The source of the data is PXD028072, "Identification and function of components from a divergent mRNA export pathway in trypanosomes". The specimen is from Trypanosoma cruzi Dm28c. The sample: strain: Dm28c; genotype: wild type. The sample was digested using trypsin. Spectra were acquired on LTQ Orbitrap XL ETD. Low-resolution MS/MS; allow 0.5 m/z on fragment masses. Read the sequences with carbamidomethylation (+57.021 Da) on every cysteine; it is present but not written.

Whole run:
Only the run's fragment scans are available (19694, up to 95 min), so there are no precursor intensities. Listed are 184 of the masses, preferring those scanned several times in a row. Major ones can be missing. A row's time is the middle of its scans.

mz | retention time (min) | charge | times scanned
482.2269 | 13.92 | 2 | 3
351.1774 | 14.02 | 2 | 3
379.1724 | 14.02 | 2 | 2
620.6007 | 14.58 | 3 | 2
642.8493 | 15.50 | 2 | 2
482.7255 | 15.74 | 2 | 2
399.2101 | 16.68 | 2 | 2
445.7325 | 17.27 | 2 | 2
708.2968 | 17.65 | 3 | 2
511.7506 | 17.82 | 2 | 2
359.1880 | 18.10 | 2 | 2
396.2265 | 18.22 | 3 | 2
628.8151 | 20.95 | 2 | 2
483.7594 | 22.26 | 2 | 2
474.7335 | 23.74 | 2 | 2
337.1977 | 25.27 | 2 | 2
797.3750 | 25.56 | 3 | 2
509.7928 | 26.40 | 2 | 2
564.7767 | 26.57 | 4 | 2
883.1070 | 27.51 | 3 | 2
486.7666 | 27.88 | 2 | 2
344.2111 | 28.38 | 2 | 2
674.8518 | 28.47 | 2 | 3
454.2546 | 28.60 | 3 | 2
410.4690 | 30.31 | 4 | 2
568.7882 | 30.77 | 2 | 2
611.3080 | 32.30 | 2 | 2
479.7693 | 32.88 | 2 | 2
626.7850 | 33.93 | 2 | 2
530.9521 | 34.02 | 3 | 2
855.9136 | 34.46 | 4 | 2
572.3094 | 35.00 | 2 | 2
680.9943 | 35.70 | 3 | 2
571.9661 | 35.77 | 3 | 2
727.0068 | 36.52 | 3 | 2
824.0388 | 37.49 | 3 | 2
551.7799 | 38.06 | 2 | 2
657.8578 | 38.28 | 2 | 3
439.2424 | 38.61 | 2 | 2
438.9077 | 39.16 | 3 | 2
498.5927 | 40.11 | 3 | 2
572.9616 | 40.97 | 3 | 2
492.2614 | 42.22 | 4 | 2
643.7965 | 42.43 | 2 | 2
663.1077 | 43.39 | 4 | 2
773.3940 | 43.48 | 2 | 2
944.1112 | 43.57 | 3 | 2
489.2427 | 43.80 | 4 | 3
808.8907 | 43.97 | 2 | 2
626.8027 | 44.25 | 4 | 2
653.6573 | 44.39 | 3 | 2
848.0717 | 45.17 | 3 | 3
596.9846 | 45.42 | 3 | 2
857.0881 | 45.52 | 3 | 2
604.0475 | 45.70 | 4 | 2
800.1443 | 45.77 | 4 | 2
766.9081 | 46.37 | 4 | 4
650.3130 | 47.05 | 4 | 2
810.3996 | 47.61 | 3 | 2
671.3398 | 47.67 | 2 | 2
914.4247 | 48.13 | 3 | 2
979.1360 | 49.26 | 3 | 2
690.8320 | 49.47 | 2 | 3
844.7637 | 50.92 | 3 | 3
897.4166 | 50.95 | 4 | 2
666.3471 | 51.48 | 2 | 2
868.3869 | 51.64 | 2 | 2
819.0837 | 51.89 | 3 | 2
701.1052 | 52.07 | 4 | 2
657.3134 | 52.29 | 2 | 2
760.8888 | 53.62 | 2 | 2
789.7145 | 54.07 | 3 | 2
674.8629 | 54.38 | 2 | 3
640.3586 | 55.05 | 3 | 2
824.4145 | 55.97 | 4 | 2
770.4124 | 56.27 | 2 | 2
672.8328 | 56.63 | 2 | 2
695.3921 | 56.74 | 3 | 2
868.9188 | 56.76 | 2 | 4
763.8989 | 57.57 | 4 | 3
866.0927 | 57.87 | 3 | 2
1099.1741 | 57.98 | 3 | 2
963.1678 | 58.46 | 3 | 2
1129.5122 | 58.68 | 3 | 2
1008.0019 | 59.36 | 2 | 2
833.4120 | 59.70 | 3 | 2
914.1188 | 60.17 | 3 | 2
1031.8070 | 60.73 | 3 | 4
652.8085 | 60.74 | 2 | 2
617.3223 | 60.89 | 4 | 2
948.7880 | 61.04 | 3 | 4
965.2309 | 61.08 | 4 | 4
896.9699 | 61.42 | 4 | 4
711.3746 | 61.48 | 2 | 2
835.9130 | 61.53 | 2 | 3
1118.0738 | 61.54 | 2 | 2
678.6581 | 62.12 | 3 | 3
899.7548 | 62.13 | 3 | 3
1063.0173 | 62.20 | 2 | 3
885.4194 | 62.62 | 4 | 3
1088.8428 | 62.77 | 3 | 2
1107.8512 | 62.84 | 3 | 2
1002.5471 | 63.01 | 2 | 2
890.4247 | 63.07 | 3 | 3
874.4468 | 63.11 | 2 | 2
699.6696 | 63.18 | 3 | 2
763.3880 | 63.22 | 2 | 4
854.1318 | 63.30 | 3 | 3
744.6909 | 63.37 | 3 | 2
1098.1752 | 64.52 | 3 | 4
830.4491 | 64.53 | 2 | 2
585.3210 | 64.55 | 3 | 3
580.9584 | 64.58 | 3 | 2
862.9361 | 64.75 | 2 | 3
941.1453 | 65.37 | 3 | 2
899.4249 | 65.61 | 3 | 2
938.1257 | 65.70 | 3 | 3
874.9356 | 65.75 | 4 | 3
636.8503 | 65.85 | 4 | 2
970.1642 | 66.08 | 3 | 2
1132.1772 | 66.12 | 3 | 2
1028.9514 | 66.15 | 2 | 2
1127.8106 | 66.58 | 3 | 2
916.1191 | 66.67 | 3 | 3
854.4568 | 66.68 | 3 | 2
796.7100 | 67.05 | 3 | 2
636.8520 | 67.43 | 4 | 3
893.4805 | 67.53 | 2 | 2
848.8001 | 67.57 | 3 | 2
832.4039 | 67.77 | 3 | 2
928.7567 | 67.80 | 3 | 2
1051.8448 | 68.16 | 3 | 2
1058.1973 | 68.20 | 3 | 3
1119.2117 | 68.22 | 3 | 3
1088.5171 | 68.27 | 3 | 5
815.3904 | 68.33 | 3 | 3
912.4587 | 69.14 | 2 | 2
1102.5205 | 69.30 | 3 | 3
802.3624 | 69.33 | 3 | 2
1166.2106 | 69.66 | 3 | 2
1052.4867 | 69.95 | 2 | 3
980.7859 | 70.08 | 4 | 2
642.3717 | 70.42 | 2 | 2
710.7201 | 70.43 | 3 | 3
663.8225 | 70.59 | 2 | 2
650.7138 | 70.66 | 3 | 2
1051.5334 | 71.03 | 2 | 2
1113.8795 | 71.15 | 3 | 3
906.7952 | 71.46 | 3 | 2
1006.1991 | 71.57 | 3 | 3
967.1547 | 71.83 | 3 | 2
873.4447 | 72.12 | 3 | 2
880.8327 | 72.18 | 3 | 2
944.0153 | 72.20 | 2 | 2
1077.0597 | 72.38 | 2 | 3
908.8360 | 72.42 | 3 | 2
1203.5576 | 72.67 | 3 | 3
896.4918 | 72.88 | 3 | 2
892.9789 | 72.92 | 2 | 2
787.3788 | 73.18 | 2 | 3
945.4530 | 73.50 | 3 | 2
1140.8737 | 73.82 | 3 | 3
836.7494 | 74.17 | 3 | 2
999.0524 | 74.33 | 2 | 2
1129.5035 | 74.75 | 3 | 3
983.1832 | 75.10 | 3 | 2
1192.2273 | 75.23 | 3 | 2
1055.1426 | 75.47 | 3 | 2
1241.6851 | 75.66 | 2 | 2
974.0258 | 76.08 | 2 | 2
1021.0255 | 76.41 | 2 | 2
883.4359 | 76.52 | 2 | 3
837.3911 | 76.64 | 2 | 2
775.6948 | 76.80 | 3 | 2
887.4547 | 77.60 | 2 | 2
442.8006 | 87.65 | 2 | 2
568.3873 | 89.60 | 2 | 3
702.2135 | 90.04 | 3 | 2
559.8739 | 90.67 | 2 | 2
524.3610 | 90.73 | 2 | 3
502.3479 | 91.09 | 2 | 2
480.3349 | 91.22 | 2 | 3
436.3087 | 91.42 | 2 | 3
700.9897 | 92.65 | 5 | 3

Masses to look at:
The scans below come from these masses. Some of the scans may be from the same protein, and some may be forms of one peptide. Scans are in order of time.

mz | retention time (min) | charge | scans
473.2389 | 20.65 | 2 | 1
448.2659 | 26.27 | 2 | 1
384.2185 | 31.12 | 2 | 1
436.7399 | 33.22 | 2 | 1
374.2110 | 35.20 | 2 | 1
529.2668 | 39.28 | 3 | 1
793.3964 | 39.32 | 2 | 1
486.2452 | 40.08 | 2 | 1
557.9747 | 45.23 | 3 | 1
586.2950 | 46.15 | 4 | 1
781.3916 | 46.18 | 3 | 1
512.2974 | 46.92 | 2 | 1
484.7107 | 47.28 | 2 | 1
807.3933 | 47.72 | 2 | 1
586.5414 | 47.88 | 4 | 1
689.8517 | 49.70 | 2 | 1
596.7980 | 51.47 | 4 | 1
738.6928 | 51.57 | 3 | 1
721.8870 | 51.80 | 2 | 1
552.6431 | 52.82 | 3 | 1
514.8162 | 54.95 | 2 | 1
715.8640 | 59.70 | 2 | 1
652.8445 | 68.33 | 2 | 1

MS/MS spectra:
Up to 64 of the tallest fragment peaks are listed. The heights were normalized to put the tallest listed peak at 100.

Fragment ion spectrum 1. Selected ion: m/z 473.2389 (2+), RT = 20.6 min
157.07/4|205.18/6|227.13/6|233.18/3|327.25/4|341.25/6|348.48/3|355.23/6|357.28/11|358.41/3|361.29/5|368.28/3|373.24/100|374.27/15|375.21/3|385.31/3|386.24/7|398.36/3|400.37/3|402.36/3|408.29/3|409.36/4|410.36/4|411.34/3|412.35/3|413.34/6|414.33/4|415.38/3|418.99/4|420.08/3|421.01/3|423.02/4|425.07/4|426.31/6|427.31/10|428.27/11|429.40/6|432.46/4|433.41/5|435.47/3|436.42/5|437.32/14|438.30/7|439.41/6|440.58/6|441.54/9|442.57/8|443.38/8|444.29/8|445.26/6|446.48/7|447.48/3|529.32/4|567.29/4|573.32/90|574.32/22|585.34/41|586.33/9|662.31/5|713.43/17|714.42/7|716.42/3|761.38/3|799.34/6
Possible identities:
1) TMKPDPEK 0.98
Ions assigned: 373.24 = y3; 585.34 = y5; 713.43 = y6; 357.28 = y6(2+); 233.18 = b2; 361.29 = b3; 573.32 = b5; 799.34 = b7; 355.23 = y3-18; 567.29 = y5-18; 205.18 = a2; 374.27 = y3 iso1; 574.32 = b5 iso1; 586.33 = y5 iso1; 714.42 = y6 iso1

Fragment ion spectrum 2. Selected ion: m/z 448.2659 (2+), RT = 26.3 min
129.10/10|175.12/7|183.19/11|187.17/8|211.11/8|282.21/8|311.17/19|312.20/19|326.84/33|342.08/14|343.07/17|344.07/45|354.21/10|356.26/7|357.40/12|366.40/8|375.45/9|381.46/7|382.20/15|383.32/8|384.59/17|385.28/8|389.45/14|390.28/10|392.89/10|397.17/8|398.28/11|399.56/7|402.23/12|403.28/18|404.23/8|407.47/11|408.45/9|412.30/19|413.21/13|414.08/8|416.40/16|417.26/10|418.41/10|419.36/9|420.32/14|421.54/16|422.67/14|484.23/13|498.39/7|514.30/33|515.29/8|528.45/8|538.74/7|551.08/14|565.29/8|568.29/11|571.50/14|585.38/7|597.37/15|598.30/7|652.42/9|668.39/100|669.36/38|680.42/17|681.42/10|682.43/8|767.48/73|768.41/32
Possible identities:
1) KVALSSYK 0.98
Ions assigned: 397.17 = y3; 484.23 = y4; 597.37 = y5; 668.39 = y6; 767.48 = y7; 412.30 = b4; 129.10 = y1-18; 211.11 = b2-17; 282.21 = b3-17; 568.29 = b6-18; 598.30 = y5 iso1; 669.36 = y6 iso1; 768.41 = y7 iso1

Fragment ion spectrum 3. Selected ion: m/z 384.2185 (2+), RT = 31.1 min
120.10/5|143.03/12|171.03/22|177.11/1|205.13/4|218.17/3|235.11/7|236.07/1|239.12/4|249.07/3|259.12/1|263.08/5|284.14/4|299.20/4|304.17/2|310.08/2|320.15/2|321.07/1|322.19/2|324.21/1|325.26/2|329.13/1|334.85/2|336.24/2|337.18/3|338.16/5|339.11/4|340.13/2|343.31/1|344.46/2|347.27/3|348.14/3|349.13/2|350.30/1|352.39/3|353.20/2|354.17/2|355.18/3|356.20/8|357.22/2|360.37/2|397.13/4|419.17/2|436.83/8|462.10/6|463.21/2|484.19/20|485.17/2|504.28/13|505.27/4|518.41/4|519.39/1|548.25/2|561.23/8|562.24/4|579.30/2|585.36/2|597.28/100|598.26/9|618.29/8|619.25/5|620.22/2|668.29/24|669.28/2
Relative to scan 2, this peptide measures about 128.09 Da lighter. Shared peaks include that scan's y3, y4, y5 and y6. Moved by the same mass: scan 2's b4 to 284.14 (b3 here).
Possible identities:
1) VALSSYK 0.99
Ions assigned: 397.13 = y3; 484.19 = y4; 597.28 = y5; 668.29 = y6; 171.03 = b2; 284.14 = b3; 579.30 = y5-18; 143.03 = a2; 485.17 = y4 iso1; 598.26 = y5 iso1; 669.28 = y6 iso1

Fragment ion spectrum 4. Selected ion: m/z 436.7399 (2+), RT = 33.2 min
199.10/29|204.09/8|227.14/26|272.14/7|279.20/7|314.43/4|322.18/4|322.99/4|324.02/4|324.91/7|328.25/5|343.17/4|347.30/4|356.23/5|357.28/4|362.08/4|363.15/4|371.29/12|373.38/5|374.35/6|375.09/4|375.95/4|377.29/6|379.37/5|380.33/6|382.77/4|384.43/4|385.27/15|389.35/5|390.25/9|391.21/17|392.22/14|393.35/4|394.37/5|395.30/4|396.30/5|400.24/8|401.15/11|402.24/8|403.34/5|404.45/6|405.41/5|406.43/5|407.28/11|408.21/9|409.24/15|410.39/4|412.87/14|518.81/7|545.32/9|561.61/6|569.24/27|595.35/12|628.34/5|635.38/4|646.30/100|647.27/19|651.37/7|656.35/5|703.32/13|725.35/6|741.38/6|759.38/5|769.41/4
Possible identities:
1) LLTDPEGK 0.90
Ions assigned: 204.09 = y2; 545.32 = y5; 646.30 = y6; 759.38 = y7; 227.14 = b2; 328.25 = b3; 628.34 = y6-18; 741.38 = y7-18; 371.29 = y7-18(2+); 651.37 = b6-18; 199.10 = a2; 647.27 = y6 iso1

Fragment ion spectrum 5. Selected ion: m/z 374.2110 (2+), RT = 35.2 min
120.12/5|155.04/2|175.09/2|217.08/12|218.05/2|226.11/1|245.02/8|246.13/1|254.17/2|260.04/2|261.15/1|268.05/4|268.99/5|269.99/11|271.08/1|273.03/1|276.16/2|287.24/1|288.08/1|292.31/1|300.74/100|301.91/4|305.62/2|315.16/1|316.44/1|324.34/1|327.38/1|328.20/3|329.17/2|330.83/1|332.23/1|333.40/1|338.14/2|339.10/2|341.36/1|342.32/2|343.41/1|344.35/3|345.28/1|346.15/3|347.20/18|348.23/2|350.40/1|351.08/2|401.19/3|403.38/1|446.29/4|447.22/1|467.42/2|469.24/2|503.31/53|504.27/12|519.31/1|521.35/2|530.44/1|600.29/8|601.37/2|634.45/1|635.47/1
Possible identities:
1) FPGVATR 0.99
Ions assigned: 175.09 = y1; 276.16 = y2; 347.20 = y3; 446.29 = y4; 503.31 = y5; 600.29 = y6; 300.74 = y6(2+); 245.02 = b2; 401.19 = b4; 217.08 = a2; 447.22 = y4 iso1; 504.27 = y5 iso1; 601.37 = y6 iso1

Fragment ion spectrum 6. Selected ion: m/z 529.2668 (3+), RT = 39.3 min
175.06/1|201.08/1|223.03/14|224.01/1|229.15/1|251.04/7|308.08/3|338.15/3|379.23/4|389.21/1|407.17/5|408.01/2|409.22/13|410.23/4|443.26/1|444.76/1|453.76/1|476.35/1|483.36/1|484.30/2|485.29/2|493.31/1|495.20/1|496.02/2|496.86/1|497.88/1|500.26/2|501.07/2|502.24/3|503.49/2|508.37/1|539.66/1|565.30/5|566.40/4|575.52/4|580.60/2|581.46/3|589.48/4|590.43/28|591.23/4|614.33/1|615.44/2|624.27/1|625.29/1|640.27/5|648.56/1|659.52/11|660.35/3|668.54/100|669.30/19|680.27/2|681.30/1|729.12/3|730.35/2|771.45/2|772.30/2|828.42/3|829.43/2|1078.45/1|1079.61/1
Possible identities:
1) SYGVLKEEDGVAYR 0.99
Ions assigned: 338.15 = y2; 409.22 = y3; 565.30 = y5; 590.43 = y10(2+); 640.27 = y11(2+); 668.54 = y12(2+); 251.04 = b2; 308.08 = b3; 407.17 = b4; 589.48 = b11(2+); 581.46 = y10-18(2+); 659.52 = y12-18(2+); 223.03 = a2; 379.23 = a4; 408.01 = b4 iso1; 410.23 = y3 iso1

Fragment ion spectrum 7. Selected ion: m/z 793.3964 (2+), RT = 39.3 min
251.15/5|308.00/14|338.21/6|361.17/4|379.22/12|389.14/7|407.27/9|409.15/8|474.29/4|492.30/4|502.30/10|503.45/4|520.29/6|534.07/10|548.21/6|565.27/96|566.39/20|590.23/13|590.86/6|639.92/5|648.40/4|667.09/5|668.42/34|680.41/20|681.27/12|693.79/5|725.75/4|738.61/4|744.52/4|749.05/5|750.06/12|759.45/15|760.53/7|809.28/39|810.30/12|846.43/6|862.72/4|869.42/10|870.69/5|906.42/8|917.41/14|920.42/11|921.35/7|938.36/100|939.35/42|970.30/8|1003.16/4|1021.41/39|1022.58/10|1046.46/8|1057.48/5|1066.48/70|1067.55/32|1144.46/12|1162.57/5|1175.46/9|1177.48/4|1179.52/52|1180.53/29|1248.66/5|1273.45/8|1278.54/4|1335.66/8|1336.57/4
The same neutral mass as scan 6, in a different charge state and at about the same time. Shared peaks include that scan's b3, b4, y2, y3, y5, y10(2+), y11(2+) and y12(2+).
Possible identities:
1) SYGVLKEEDGVAYR 0.99
Ions assigned: 338.21 = y2; 409.15 = y3; 565.27 = y5; 680.41 = y6; 809.28 = y7; 938.36 = y8; 1066.48 = y9; 534.07 = y9(2+); 1179.52 = y10; 590.23 = y10(2+); 1278.54 = y11; 639.92 = y11(2+); 1335.66 = y12; 668.42 = y12(2+); 750.06 = y13(2+); 251.15 = b2; 308.00 = b3; 407.27 = b4; 520.29 = b5; 648.40 = b6; 906.42 = b8; 1021.41 = b9; 1177.48 = b11; 1248.66 = b12; 548.21 = y5-17; 920.42 = y8-18; 1162.57 = y10-17; 389.14 = b4-18; 502.30 = b5-18; 759.45 = b7-18; 379.22 = a4; 492.30 = a5; 503.45 = b5-18 iso1; 566.39 = y5 iso1; 760.53 = b7-18 iso1; 810.30 = y7 iso1; 939.35 = y8 iso1; 1022.58 = b9 iso1; 1067.55 = y9 iso1; 1180.53 = y10 iso1; 1336.57 = y12 iso1

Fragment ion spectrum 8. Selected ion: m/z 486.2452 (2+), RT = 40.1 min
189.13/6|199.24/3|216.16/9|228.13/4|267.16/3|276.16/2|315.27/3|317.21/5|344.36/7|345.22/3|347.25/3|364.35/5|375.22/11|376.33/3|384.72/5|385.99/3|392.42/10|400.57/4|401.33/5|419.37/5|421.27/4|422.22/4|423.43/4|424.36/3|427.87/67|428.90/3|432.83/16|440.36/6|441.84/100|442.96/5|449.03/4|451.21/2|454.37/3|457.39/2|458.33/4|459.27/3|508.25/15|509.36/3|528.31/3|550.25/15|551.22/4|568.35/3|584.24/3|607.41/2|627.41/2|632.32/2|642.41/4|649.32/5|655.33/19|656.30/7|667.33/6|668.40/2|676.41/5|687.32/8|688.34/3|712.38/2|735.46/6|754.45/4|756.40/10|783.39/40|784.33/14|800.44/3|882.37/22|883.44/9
Possible identities:
1) SKEYFGAVA 0.99
Ions assigned: 189.13 = y2; 756.40 = y7; 216.16 = b2; 345.22 = b3; 508.25 = b4; 655.33 = b5; 712.38 = b6; 783.39 = b7; 392.42 = b7(2+); 882.37 = b8; 441.84 = b8(2+); 432.83 = b8-18(2+); 509.36 = b4 iso1; 656.30 = b5 iso1; 784.33 = b7 iso1; 883.44 = b8 iso1

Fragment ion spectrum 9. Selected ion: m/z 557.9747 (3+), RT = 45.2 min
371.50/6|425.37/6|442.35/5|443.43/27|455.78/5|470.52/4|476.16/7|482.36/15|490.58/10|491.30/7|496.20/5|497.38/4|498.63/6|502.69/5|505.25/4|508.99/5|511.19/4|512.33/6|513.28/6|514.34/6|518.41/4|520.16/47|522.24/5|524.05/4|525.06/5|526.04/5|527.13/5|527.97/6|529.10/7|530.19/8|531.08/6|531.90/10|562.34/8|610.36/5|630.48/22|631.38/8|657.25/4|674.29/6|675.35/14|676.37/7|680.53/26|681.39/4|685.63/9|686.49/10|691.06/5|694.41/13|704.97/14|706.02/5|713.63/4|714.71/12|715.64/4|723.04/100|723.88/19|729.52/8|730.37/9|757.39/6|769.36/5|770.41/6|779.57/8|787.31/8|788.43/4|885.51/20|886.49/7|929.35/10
Possible identities:
1) GGLGQM(ox)NIPILADKTK 0.99
Ions assigned: 491.30 = y4; 562.34 = y5; 675.35 = y6; 885.51 = y8; 443.43 = y8(2+); 630.48 = y11(2+); 694.41 = y12(2+); 723.04 = y13(2+); 482.36 = y13(3+); 520.16 = y14(3+); 674.29 = b7; 787.31 = b8; 676.37 = y6 iso1; 886.49 = y8 iso1

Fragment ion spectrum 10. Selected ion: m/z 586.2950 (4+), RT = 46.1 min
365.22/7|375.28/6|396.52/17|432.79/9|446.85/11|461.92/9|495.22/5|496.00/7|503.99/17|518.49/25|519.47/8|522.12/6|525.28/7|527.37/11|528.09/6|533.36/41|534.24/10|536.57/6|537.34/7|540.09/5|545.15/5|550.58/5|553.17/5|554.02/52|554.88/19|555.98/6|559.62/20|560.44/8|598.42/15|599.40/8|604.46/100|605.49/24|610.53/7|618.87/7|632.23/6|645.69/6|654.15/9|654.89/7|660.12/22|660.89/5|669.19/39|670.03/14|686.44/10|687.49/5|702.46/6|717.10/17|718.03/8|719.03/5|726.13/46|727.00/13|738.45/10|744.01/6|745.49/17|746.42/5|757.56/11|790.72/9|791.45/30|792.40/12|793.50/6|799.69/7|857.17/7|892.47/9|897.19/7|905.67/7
Possible identities:
1) LNHPAPDFNETALMPNGTFKK 0.99
Ions assigned: 791.45 = y7; 396.52 = y7(2+); 461.92 = y8(2+); 518.49 = y9(2+); 554.02 = y10(2+); 604.46 = y11(2+); 669.19 = y12(2+); 726.13 = y13(2+); 799.69 = y14(2+); 857.17 = y15(2+); 365.22 = b3; 533.36 = b5; 745.49 = b7; 892.47 = b8; 446.85 = b8(2+); 503.99 = b9(2+); 618.87 = b11(2+); 660.12 = y12-18(2+) or y18(3+); 534.24 = b5 iso1; 746.42 = b7 iso1; 792.40 = y7 iso1

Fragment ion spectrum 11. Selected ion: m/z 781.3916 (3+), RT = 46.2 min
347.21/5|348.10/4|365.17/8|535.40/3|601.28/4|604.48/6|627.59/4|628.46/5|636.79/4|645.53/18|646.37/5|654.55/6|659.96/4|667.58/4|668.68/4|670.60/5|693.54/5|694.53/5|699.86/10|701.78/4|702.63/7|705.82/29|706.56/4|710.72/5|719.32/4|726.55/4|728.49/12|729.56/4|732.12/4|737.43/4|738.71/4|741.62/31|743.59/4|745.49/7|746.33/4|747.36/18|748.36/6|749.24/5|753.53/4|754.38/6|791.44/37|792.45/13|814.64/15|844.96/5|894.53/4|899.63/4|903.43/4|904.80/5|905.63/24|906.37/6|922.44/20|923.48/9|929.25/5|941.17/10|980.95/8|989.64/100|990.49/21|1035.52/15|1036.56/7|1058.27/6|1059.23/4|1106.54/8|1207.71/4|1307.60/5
Same neutral mass as scan 10, at another charge and at about the same time. Recurring here: scan 10's b3, y7 and y11(2+).
Possible identities:
1) LNHPAPDFNETALMPNGTFKK 0.99
Ions assigned: 791.44 = y7; 922.44 = y8; 1035.52 = y9; 1106.54 = y10; 1207.71 = y11; 604.48 = y11(2+); 905.63 = y16(2+); 941.17 = y17(2+); 989.64 = y18(2+); 705.82 = y19(3+); 365.17 = b3; 1307.60 = b12; 710.72 = b13(2+); 645.53 = b12-18(2+); 980.95 = y18-17(2+) or y18-18(2+); 792.45 = y7 iso1; 923.48 = y8 iso1; 1036.56 = y9 iso1

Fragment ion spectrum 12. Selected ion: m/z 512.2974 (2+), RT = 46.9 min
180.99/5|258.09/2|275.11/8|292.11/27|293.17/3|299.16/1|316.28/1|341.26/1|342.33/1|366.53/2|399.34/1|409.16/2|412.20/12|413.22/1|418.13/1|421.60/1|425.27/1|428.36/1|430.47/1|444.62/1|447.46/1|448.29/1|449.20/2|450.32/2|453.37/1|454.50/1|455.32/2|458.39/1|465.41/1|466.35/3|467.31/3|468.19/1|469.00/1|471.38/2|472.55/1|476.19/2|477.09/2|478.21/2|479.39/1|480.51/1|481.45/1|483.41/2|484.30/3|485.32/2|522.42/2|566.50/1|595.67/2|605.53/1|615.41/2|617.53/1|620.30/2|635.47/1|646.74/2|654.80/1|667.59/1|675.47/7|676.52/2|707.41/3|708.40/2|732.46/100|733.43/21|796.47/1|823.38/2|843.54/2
Possible identities:
1) YQPLIYVK 0.99
Ions assigned: 732.46 = y6; 292.11 = b2; 275.11 = b2-17; 484.30 = b4-18; 733.43 = y6 iso1

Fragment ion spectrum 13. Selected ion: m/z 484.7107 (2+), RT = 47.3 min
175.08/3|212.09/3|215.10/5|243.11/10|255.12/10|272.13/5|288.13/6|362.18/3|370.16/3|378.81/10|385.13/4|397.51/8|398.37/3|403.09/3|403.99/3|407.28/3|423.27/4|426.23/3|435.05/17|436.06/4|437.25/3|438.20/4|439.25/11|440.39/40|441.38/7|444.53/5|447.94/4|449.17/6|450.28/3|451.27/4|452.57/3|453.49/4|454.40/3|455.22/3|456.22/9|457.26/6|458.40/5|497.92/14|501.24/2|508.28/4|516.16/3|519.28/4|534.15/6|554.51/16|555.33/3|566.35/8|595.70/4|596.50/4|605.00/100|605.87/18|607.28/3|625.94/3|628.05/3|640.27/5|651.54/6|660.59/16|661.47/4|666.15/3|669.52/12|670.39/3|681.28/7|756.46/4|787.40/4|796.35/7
Possible identities:
1) GDDDMFLR 0.90
Ions assigned: 175.08 = y1; 435.05 = y3; 566.35 = y4; 796.35 = y6; 456.22 = y7(2+); 403.09 = b4; 534.15 = b5; 385.13 = b4-18; 516.16 = b5-18; 436.06 = y3 iso1

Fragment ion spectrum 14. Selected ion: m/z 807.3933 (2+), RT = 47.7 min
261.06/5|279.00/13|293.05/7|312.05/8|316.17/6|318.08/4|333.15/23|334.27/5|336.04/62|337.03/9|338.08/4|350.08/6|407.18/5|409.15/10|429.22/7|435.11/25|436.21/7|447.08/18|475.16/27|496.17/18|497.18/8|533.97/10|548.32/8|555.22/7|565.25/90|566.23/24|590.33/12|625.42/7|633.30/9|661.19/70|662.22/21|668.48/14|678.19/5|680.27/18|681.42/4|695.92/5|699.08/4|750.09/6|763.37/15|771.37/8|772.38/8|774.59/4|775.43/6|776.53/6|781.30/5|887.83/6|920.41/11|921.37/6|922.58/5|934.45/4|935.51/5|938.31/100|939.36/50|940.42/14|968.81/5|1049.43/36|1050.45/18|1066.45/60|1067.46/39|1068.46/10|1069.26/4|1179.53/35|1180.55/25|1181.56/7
Against scan 6, the neutral mass is about 27.99 Da heavier. Shared peaks include that scan's y2, y3, y5, y10(2+) and y12(2+). Moved by the same mass: that scan's b2 to 279.00, b3 to 336.04, b4 to 435.11.
Possible identities:
1) (fo)-SYGVLKEEDGVAYR 0.55
2) S(fo)YGVLKEEDGVAYR 0.35
Same sequence; the site is what is uncertain.
Ions assigned (best match): 338.08 = y2; 409.15 = y3; 565.25 = y5; 680.27 = y6; 938.31 = y8; 1066.45 = y9; 533.97 = y9(2+); 1179.53 = y10; 590.33 = y10(2+); 668.48 = y12(2+); 279.00 = b2; 336.04 = b3; 435.11 = b4; 934.45 = b8; 1049.43 = b9; 920.41 = y8-18; 261.06 = b2-18; 318.08 = b3-18; 407.18 = a4; 436.21 = b4 iso1; 566.23 = y5 iso1; 681.42 = y6 iso1; 939.36 = y8 iso1; 1050.45 = b9 iso1; 1067.46 = y9 iso1; 1180.55 = y10 iso1

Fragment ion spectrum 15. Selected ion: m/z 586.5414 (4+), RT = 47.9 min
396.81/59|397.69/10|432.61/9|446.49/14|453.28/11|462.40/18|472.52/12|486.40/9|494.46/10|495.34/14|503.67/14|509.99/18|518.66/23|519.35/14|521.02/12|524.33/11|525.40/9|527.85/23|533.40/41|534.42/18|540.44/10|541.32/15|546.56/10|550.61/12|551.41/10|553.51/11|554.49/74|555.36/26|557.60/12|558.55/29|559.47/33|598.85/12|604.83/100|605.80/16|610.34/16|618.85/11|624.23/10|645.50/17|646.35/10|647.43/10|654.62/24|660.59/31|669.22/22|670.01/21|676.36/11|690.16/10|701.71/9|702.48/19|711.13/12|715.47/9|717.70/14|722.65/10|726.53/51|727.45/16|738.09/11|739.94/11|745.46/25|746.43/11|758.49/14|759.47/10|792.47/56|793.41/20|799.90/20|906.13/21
Compared with scan 11, this peptide measures about 0.98 Da heavier. Shared peaks include that scan's b13(2+), y11(2+) and y16(2+).
Possible identities:
1) LNHPAPDFNETALMPN(deam)GTFKK 0.80
Ions assigned: 792.47 = y7; 396.81 = y7(2+); 554.49 = y10(2+); 604.83 = y11(2+); 726.53 = y13(2+); 906.13 = y16(2+); 533.40 = b5; 745.46 = b7; 618.85 = b11(2+); 711.13 = b13(2+); 559.47 = b10-18(2+); 462.40 = b4 or y8(2+); 660.59 = y18(3+) or y12-18(2+); 534.42 = b5 iso1; 746.43 = b7 iso1; 793.41 = y7 iso1

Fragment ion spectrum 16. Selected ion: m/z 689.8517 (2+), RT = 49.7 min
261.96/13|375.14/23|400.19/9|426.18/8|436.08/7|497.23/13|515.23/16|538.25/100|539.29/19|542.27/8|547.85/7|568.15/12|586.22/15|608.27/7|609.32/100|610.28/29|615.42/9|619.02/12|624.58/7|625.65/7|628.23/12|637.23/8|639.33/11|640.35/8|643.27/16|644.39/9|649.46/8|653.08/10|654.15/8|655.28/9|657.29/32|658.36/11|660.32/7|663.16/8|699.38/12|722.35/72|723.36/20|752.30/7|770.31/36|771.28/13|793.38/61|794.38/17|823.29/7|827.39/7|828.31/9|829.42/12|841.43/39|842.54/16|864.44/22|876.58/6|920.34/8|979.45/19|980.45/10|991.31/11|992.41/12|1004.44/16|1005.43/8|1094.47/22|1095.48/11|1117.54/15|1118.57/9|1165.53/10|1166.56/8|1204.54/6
Possible identities:
1) AAAADDAALAYISR 0.99
Ions assigned: 261.96 = y2; 375.14 = y3; 538.25 = y4; 609.32 = y5; 722.35 = y6; 793.38 = y7; 864.44 = y8; 979.45 = y9; 1094.47 = y10; 547.85 = y10(2+); 1165.53 = y11; 619.02 = y12(2+); 400.19 = b5; 515.23 = b6; 586.22 = b7; 657.29 = b8; 770.31 = b9; 841.43 = b10; 1004.44 = b11; 1117.54 = b12; 1204.54 = b13; 497.23 = b6-18; 568.15 = b7-18; 752.30 = b9-18; 823.29 = b10-18; 539.29 = y4 iso1; 610.28 = y5 iso1; 658.36 = b8 iso1; 723.36 = y6 iso1; 771.28 = b9 iso1; 794.38 = y7 iso1; 842.54 = b10 iso1; 980.45 = y9 iso1; 1005.43 = b11 iso1; 1095.48 = y10 iso1; 1118.57 = b12 iso1; 1166.56 = y11 iso1

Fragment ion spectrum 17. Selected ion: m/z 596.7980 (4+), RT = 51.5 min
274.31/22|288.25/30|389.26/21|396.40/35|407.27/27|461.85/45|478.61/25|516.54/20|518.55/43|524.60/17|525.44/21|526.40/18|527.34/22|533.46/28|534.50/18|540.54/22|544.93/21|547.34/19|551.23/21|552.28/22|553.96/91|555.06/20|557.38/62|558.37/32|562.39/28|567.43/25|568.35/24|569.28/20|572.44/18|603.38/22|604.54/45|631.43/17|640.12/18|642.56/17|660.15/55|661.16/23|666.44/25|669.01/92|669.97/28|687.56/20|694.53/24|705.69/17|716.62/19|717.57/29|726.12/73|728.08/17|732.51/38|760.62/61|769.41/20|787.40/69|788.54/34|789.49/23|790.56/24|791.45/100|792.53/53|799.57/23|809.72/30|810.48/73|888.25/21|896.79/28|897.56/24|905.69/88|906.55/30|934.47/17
Compared with scan 11, this peptide measures about 42.01 Da heavier. Recurring here: scan 11's y7, y11(2+) and y16(2+). Shifted by that mass: scan 11's b3 to 407.27.
Possible identities:
1) (ac)-LNHPAPDFNETALMPNGTFKK 0.85
Ions assigned: 694.53 = y6; 791.45 = y7; 396.40 = y7(2+); 461.85 = y8(2+); 518.55 = y9(2+); 553.96 = y10(2+); 604.54 = y11(2+); 669.01 = y12(2+); 726.12 = y13(2+); 799.57 = y14(2+); 905.69 = y16(2+); 407.27 = b3; 288.25 = b5(2+); 787.40 = b7; 934.47 = b8; 640.12 = b11(2+); 389.26 = b3-18; 769.41 = b7-18; 788.54 = b7 iso1; 792.53 = y7 iso1

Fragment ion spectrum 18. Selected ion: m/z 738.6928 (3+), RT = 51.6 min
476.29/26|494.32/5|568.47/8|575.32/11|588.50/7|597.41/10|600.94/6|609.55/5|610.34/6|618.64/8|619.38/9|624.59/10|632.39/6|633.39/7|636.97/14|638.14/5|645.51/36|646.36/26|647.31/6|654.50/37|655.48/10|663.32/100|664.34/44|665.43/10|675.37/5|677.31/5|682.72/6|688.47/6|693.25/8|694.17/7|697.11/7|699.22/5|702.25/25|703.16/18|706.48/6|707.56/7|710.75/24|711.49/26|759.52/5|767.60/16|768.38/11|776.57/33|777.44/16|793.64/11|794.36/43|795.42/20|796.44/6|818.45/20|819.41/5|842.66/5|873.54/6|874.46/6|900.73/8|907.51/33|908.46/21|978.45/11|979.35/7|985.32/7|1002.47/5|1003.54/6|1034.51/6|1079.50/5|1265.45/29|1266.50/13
Relative to scan 11, the neutral mass is about 128.10 Da lighter. Recurring here: scan 11's b13(2+). Moved by the same mass: that scan's y7 to 663.32 (y6 here), y8 to 794.36 (y7 here), y9 to 907.51 (y8 here), y10 to 978.45 (y9 here), y11 to 1079.50 (y10 here).
Possible identities:
1) LNHPAPDFNETALMPNGTFK 0.90
Ions assigned: 663.32 = y6; 794.36 = y7; 907.51 = y8; 978.45 = y9; 1079.50 = y10; 568.47 = b10(2+); 654.50 = b12(2+); 710.75 = b13(2+); 776.57 = b14(2+); 1034.51 = b19(2+); 874.46 = b8-18; 645.51 = b12-18(2+); 767.60 = b14-18(2+); 664.34 = y6 iso1; 795.42 = y7 iso1; 908.46 = y8 iso1; 979.35 = y9 iso1

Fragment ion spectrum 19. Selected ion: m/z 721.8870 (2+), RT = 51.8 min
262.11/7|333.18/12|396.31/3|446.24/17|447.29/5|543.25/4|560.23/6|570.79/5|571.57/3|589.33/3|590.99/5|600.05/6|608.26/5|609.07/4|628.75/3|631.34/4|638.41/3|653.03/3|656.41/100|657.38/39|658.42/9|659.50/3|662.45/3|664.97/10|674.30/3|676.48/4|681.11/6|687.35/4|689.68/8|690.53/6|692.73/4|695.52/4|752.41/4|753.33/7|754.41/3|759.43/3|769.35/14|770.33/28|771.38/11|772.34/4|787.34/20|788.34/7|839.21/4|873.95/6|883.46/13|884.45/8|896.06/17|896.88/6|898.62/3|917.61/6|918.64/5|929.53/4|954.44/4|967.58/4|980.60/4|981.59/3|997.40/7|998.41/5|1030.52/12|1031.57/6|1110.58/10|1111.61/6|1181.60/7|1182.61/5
Against scan 9, this peptide measures about 229.14 Da lighter. The peaks in common include scan 9's b7 and b8. Shifted by that mass, divided by the ion's charge: scan 9's y4 to 262.11 (y2 here), y5 to 333.18 (y3 here), y6 to 446.24 (y4 here), y8 to 656.41 (y6 here), y13(2+) to 608.26 (y11(2+) here).
Possible identities:
1) GGLGQM(ox)NIPILADK 0.99
Ions assigned: 262.11 = y2; 333.18 = y3; 446.24 = y4; 656.41 = y6; 883.46 = y8; 1030.52 = y9; 608.26 = y11(2+); 664.97 = y12(2+); 560.23 = b6; 674.30 = b7; 787.34 = b8; 884.45 = b9; 997.40 = b10; 1110.58 = b11; 1181.60 = b12; 638.41 = y6-18; 752.41 = y7-17; 396.31 = b5-17; 543.25 = b6-17; 770.33 = b8-17; 769.35 = b8-18 or y7; 447.29 = y4 iso1; 657.38 = y6 iso1; 771.38 = b8-17 iso1; 788.34 = b8 iso1; 998.41 = b10 iso1; 1031.57 = y9 iso1; 1111.61 = b11 iso1; 1182.61 = b12 iso1

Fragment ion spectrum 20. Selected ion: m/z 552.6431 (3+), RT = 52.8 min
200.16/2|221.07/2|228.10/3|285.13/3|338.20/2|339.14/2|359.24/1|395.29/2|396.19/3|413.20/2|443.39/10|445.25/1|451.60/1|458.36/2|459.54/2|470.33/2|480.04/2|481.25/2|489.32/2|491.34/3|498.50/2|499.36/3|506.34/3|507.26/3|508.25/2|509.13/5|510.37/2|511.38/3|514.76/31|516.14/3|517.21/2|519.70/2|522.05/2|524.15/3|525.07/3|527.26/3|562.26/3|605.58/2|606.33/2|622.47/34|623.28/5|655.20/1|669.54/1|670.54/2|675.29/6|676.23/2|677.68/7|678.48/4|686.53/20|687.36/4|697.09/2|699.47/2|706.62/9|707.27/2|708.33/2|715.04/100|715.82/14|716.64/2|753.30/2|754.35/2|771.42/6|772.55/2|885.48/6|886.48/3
Relative to scan 9, the neutral mass is about 15.99 Da lighter. Shared peaks include that scan's y5, y6, y8 and y8(2+). Shifted by that mass, divided by the ion's charge: scan 9's y11(2+) to 622.47, y12(2+) to 686.53, y13(2+) to 715.04, y14(3+) to 514.76.
Possible identities:
1) GGLGQMNIPILADKTK 0.99
Ions assigned: 562.26 = y5; 675.29 = y6; 885.48 = y8; 443.39 = y8(2+); 622.47 = y11(2+); 686.53 = y12(2+); 715.04 = y13(2+); 514.76 = y14(3+); 228.10 = b3; 285.13 = b4; 413.20 = b5; 706.62 = y13-17(2+); 396.19 = b5-17; 754.35 = b8-17; 676.23 = y6 iso1; 886.48 = y8 iso1

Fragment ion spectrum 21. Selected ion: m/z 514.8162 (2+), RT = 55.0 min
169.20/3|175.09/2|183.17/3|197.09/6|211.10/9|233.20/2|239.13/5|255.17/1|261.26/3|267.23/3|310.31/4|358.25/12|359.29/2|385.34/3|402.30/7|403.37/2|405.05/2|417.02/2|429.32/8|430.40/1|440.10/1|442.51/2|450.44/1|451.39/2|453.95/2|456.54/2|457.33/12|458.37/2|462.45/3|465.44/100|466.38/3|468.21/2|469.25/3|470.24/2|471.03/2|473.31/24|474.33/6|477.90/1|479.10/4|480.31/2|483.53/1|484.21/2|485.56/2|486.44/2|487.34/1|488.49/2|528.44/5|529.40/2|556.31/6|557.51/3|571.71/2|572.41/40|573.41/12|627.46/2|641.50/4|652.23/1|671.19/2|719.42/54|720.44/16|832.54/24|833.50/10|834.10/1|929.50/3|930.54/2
Possible identities:
1) VPLFVANLR 0.99
Ions assigned: 402.30 = y3; 473.31 = y4; 572.41 = y5; 719.42 = y6; 832.54 = y7; 929.50 = y8; 465.44 = y8(2+); 197.09 = b2; 310.31 = b3; 457.33 = b4; 556.31 = b5; 385.34 = y3-17; 169.20 = a2; 429.32 = a4; 528.44 = a5; 403.37 = y3 iso1; 458.37 = b4 iso1; 474.33 = y4 iso1; 573.41 = y5 iso1; 720.44 = y6 iso1; 833.50 = y7 iso1; 930.54 = y8 iso1

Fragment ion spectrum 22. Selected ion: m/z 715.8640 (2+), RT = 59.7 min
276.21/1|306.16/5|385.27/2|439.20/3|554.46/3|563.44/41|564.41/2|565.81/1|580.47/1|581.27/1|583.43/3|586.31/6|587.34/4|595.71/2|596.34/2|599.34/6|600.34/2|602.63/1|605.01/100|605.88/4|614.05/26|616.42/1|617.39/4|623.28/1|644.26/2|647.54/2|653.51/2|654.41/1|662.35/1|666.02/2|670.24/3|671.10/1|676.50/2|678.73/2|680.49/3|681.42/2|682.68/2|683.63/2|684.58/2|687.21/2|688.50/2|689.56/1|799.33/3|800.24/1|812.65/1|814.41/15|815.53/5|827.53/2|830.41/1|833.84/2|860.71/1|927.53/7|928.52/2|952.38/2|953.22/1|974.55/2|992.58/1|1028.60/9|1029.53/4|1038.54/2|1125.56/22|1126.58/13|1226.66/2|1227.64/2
Possible identities:
1) GFTPTLVEFYEK 0.99
Ions assigned: 439.20 = y3; 586.31 = y4; 814.41 = y6; 927.53 = y7; 1028.60 = y8; 1125.56 = y9; 563.44 = y9(2+); 614.05 = y10(2+); 306.16 = b3; 617.39 = b6; 554.46 = y9-18(2+); 605.01 = y10-18(2+); 385.27 = b4-18; 599.34 = b6-18; 827.53 = b8-18; 688.50 = a7; 600.34 = b6-18 iso1; 815.53 = y6 iso1; 928.52 = y7 iso1; 1029.53 = y8 iso1; 1126.58 = y9 iso1

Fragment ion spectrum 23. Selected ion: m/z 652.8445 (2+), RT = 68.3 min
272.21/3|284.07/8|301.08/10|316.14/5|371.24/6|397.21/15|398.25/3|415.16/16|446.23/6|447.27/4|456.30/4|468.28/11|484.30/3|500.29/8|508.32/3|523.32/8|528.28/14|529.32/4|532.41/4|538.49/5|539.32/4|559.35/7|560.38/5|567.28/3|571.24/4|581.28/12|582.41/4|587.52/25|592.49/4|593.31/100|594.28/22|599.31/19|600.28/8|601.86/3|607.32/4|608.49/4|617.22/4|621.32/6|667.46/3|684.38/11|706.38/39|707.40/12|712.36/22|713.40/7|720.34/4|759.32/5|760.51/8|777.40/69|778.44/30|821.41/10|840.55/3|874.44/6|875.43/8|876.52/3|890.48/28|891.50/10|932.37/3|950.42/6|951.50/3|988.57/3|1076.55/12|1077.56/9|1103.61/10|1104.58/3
Possible identities:
1) MPWLAIPFSSR 0.99
Ions assigned: 593.31 = y5; 706.38 = y6; 777.40 = y7; 890.48 = y8; 1076.55 = y9; 587.52 = y10(2+); 415.16 = b3; 528.28 = b4; 599.31 = b5; 712.36 = b6; 759.32 = y7-18; 397.21 = b3-18; 581.28 = b5-18; 500.29 = a4; 571.24 = a5; 684.38 = a6; 398.25 = b3-18 iso1; 529.32 = b4 iso1; 582.41 = b5-18 iso1; 594.28 = y5 iso1; 600.28 = b5 iso1; 707.40 = y6 iso1; 713.40 = b6 iso1; 778.44 = y7 iso1; 891.50 = y8 iso1; 1077.56 = y9 iso1

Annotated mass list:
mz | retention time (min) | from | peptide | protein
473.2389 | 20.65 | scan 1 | TMKPDPEK | thioredoxin-dependent peroxiredoxin (A0A2V2W0A9)
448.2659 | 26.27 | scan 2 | KVALSSYK | thioredoxin-dependent peroxiredoxin (A0A2V2W0A9)
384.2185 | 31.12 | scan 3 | VALSSYK | thioredoxin-dependent peroxiredoxin (A0A2V2W0A9)
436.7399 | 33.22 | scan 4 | LLTDPEGK | TPNI
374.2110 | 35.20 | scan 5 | FPGVATR | Hexosyltransferase (A0A2V2V7U4)
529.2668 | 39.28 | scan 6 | SYGVLKEEDGVAYR | thioredoxin-dependent peroxiredoxin (A0A2V2W0A9)
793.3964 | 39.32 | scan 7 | SYGVLKEEDGVAYR | thioredoxin-dependent peroxiredoxin (A0A2V2W0A9)
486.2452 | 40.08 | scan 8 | SKEYFGAVA | thioredoxin-dependent peroxiredoxin (A0A2V2W0A9)
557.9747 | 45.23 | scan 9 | GGLGQM(ox)NIPILADKTK | thioredoxin-dependent peroxiredoxin (A0A2V2W0A9)
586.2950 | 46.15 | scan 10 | LNHPAPDFNETALMPNGTFKK | thioredoxin-dependent peroxiredoxin (A0A2V2W0A9)
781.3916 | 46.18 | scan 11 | LNHPAPDFNETALMPNGTFKK | thioredoxin-dependent peroxiredoxin (A0A2V2W0A9)
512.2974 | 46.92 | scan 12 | YQPLIYVK | Hexosyltransferase (A0A2V2V7U4)
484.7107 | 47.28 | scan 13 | GDDDMFLR | Hexosyltransferase (A0A2V2V7U4)
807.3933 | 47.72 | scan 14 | (fo)-SYGVLKEEDGVAYR (site uncertain) | thioredoxin-dependent peroxiredoxin (A0A2V2W0A9)
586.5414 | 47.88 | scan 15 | LNHPAPDFNETALMPN(deam)GTFKK (uncertain) | thioredoxin-dependent peroxiredoxin (A0A2V2W0A9), if the peptide is right
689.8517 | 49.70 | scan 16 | AAAADDAALAYISR | Hexosyltransferase (A0A2V2V7U4)
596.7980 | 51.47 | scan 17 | (ac)-LNHPAPDFNETALMPNGTFKK | thioredoxin-dependent peroxiredoxin (A0A2V2W0A9)
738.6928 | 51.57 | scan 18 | LNHPAPDFNETALMPNGTFK | thioredoxin-dependent peroxiredoxin (A0A2V2W0A9)
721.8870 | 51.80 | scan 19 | GGLGQM(ox)NIPILADK | thioredoxin-dependent peroxiredoxin (A0A2V2W0A9)
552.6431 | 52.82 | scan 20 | GGLGQMNIPILADKTK | thioredoxin-dependent peroxiredoxin (A0A2V2W0A9)
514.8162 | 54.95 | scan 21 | VPLFVANLR | Hexosyltransferase (A0A2V2V7U4)
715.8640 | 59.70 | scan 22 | GFTPTLVEFYEK | TPNI
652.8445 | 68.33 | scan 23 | MPWLAIPFSSR | TPNI

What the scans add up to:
- Scans 1, 2, 3, 6, 7, 8, 9, 10, 11, 14, 17, 18, 19 and 20: 9 peptides of thioredoxin-dependent peroxiredoxin (C3747_193g43, A0A2V2W0A9). These scans cover residues 8-35, 95-110, 115-128 and 183-199 of its 199 residues. Scan 15 may belong here too.
- Scans 4, 22 and 23: 3 peptides of Tryparedoxin (TPNI, Q8T8E0). These scans cover residues 45-56, 84-94 and 131-138 of its 144 residues.
- Scans 5, 12, 13, 16 and 21: 5 peptides of Hexosyltransferase (C4B63_38g180, A0A2V2V7U4). These scans cover residues 57-70, 109-115, 207-223 and 311-318 of its 381 residues.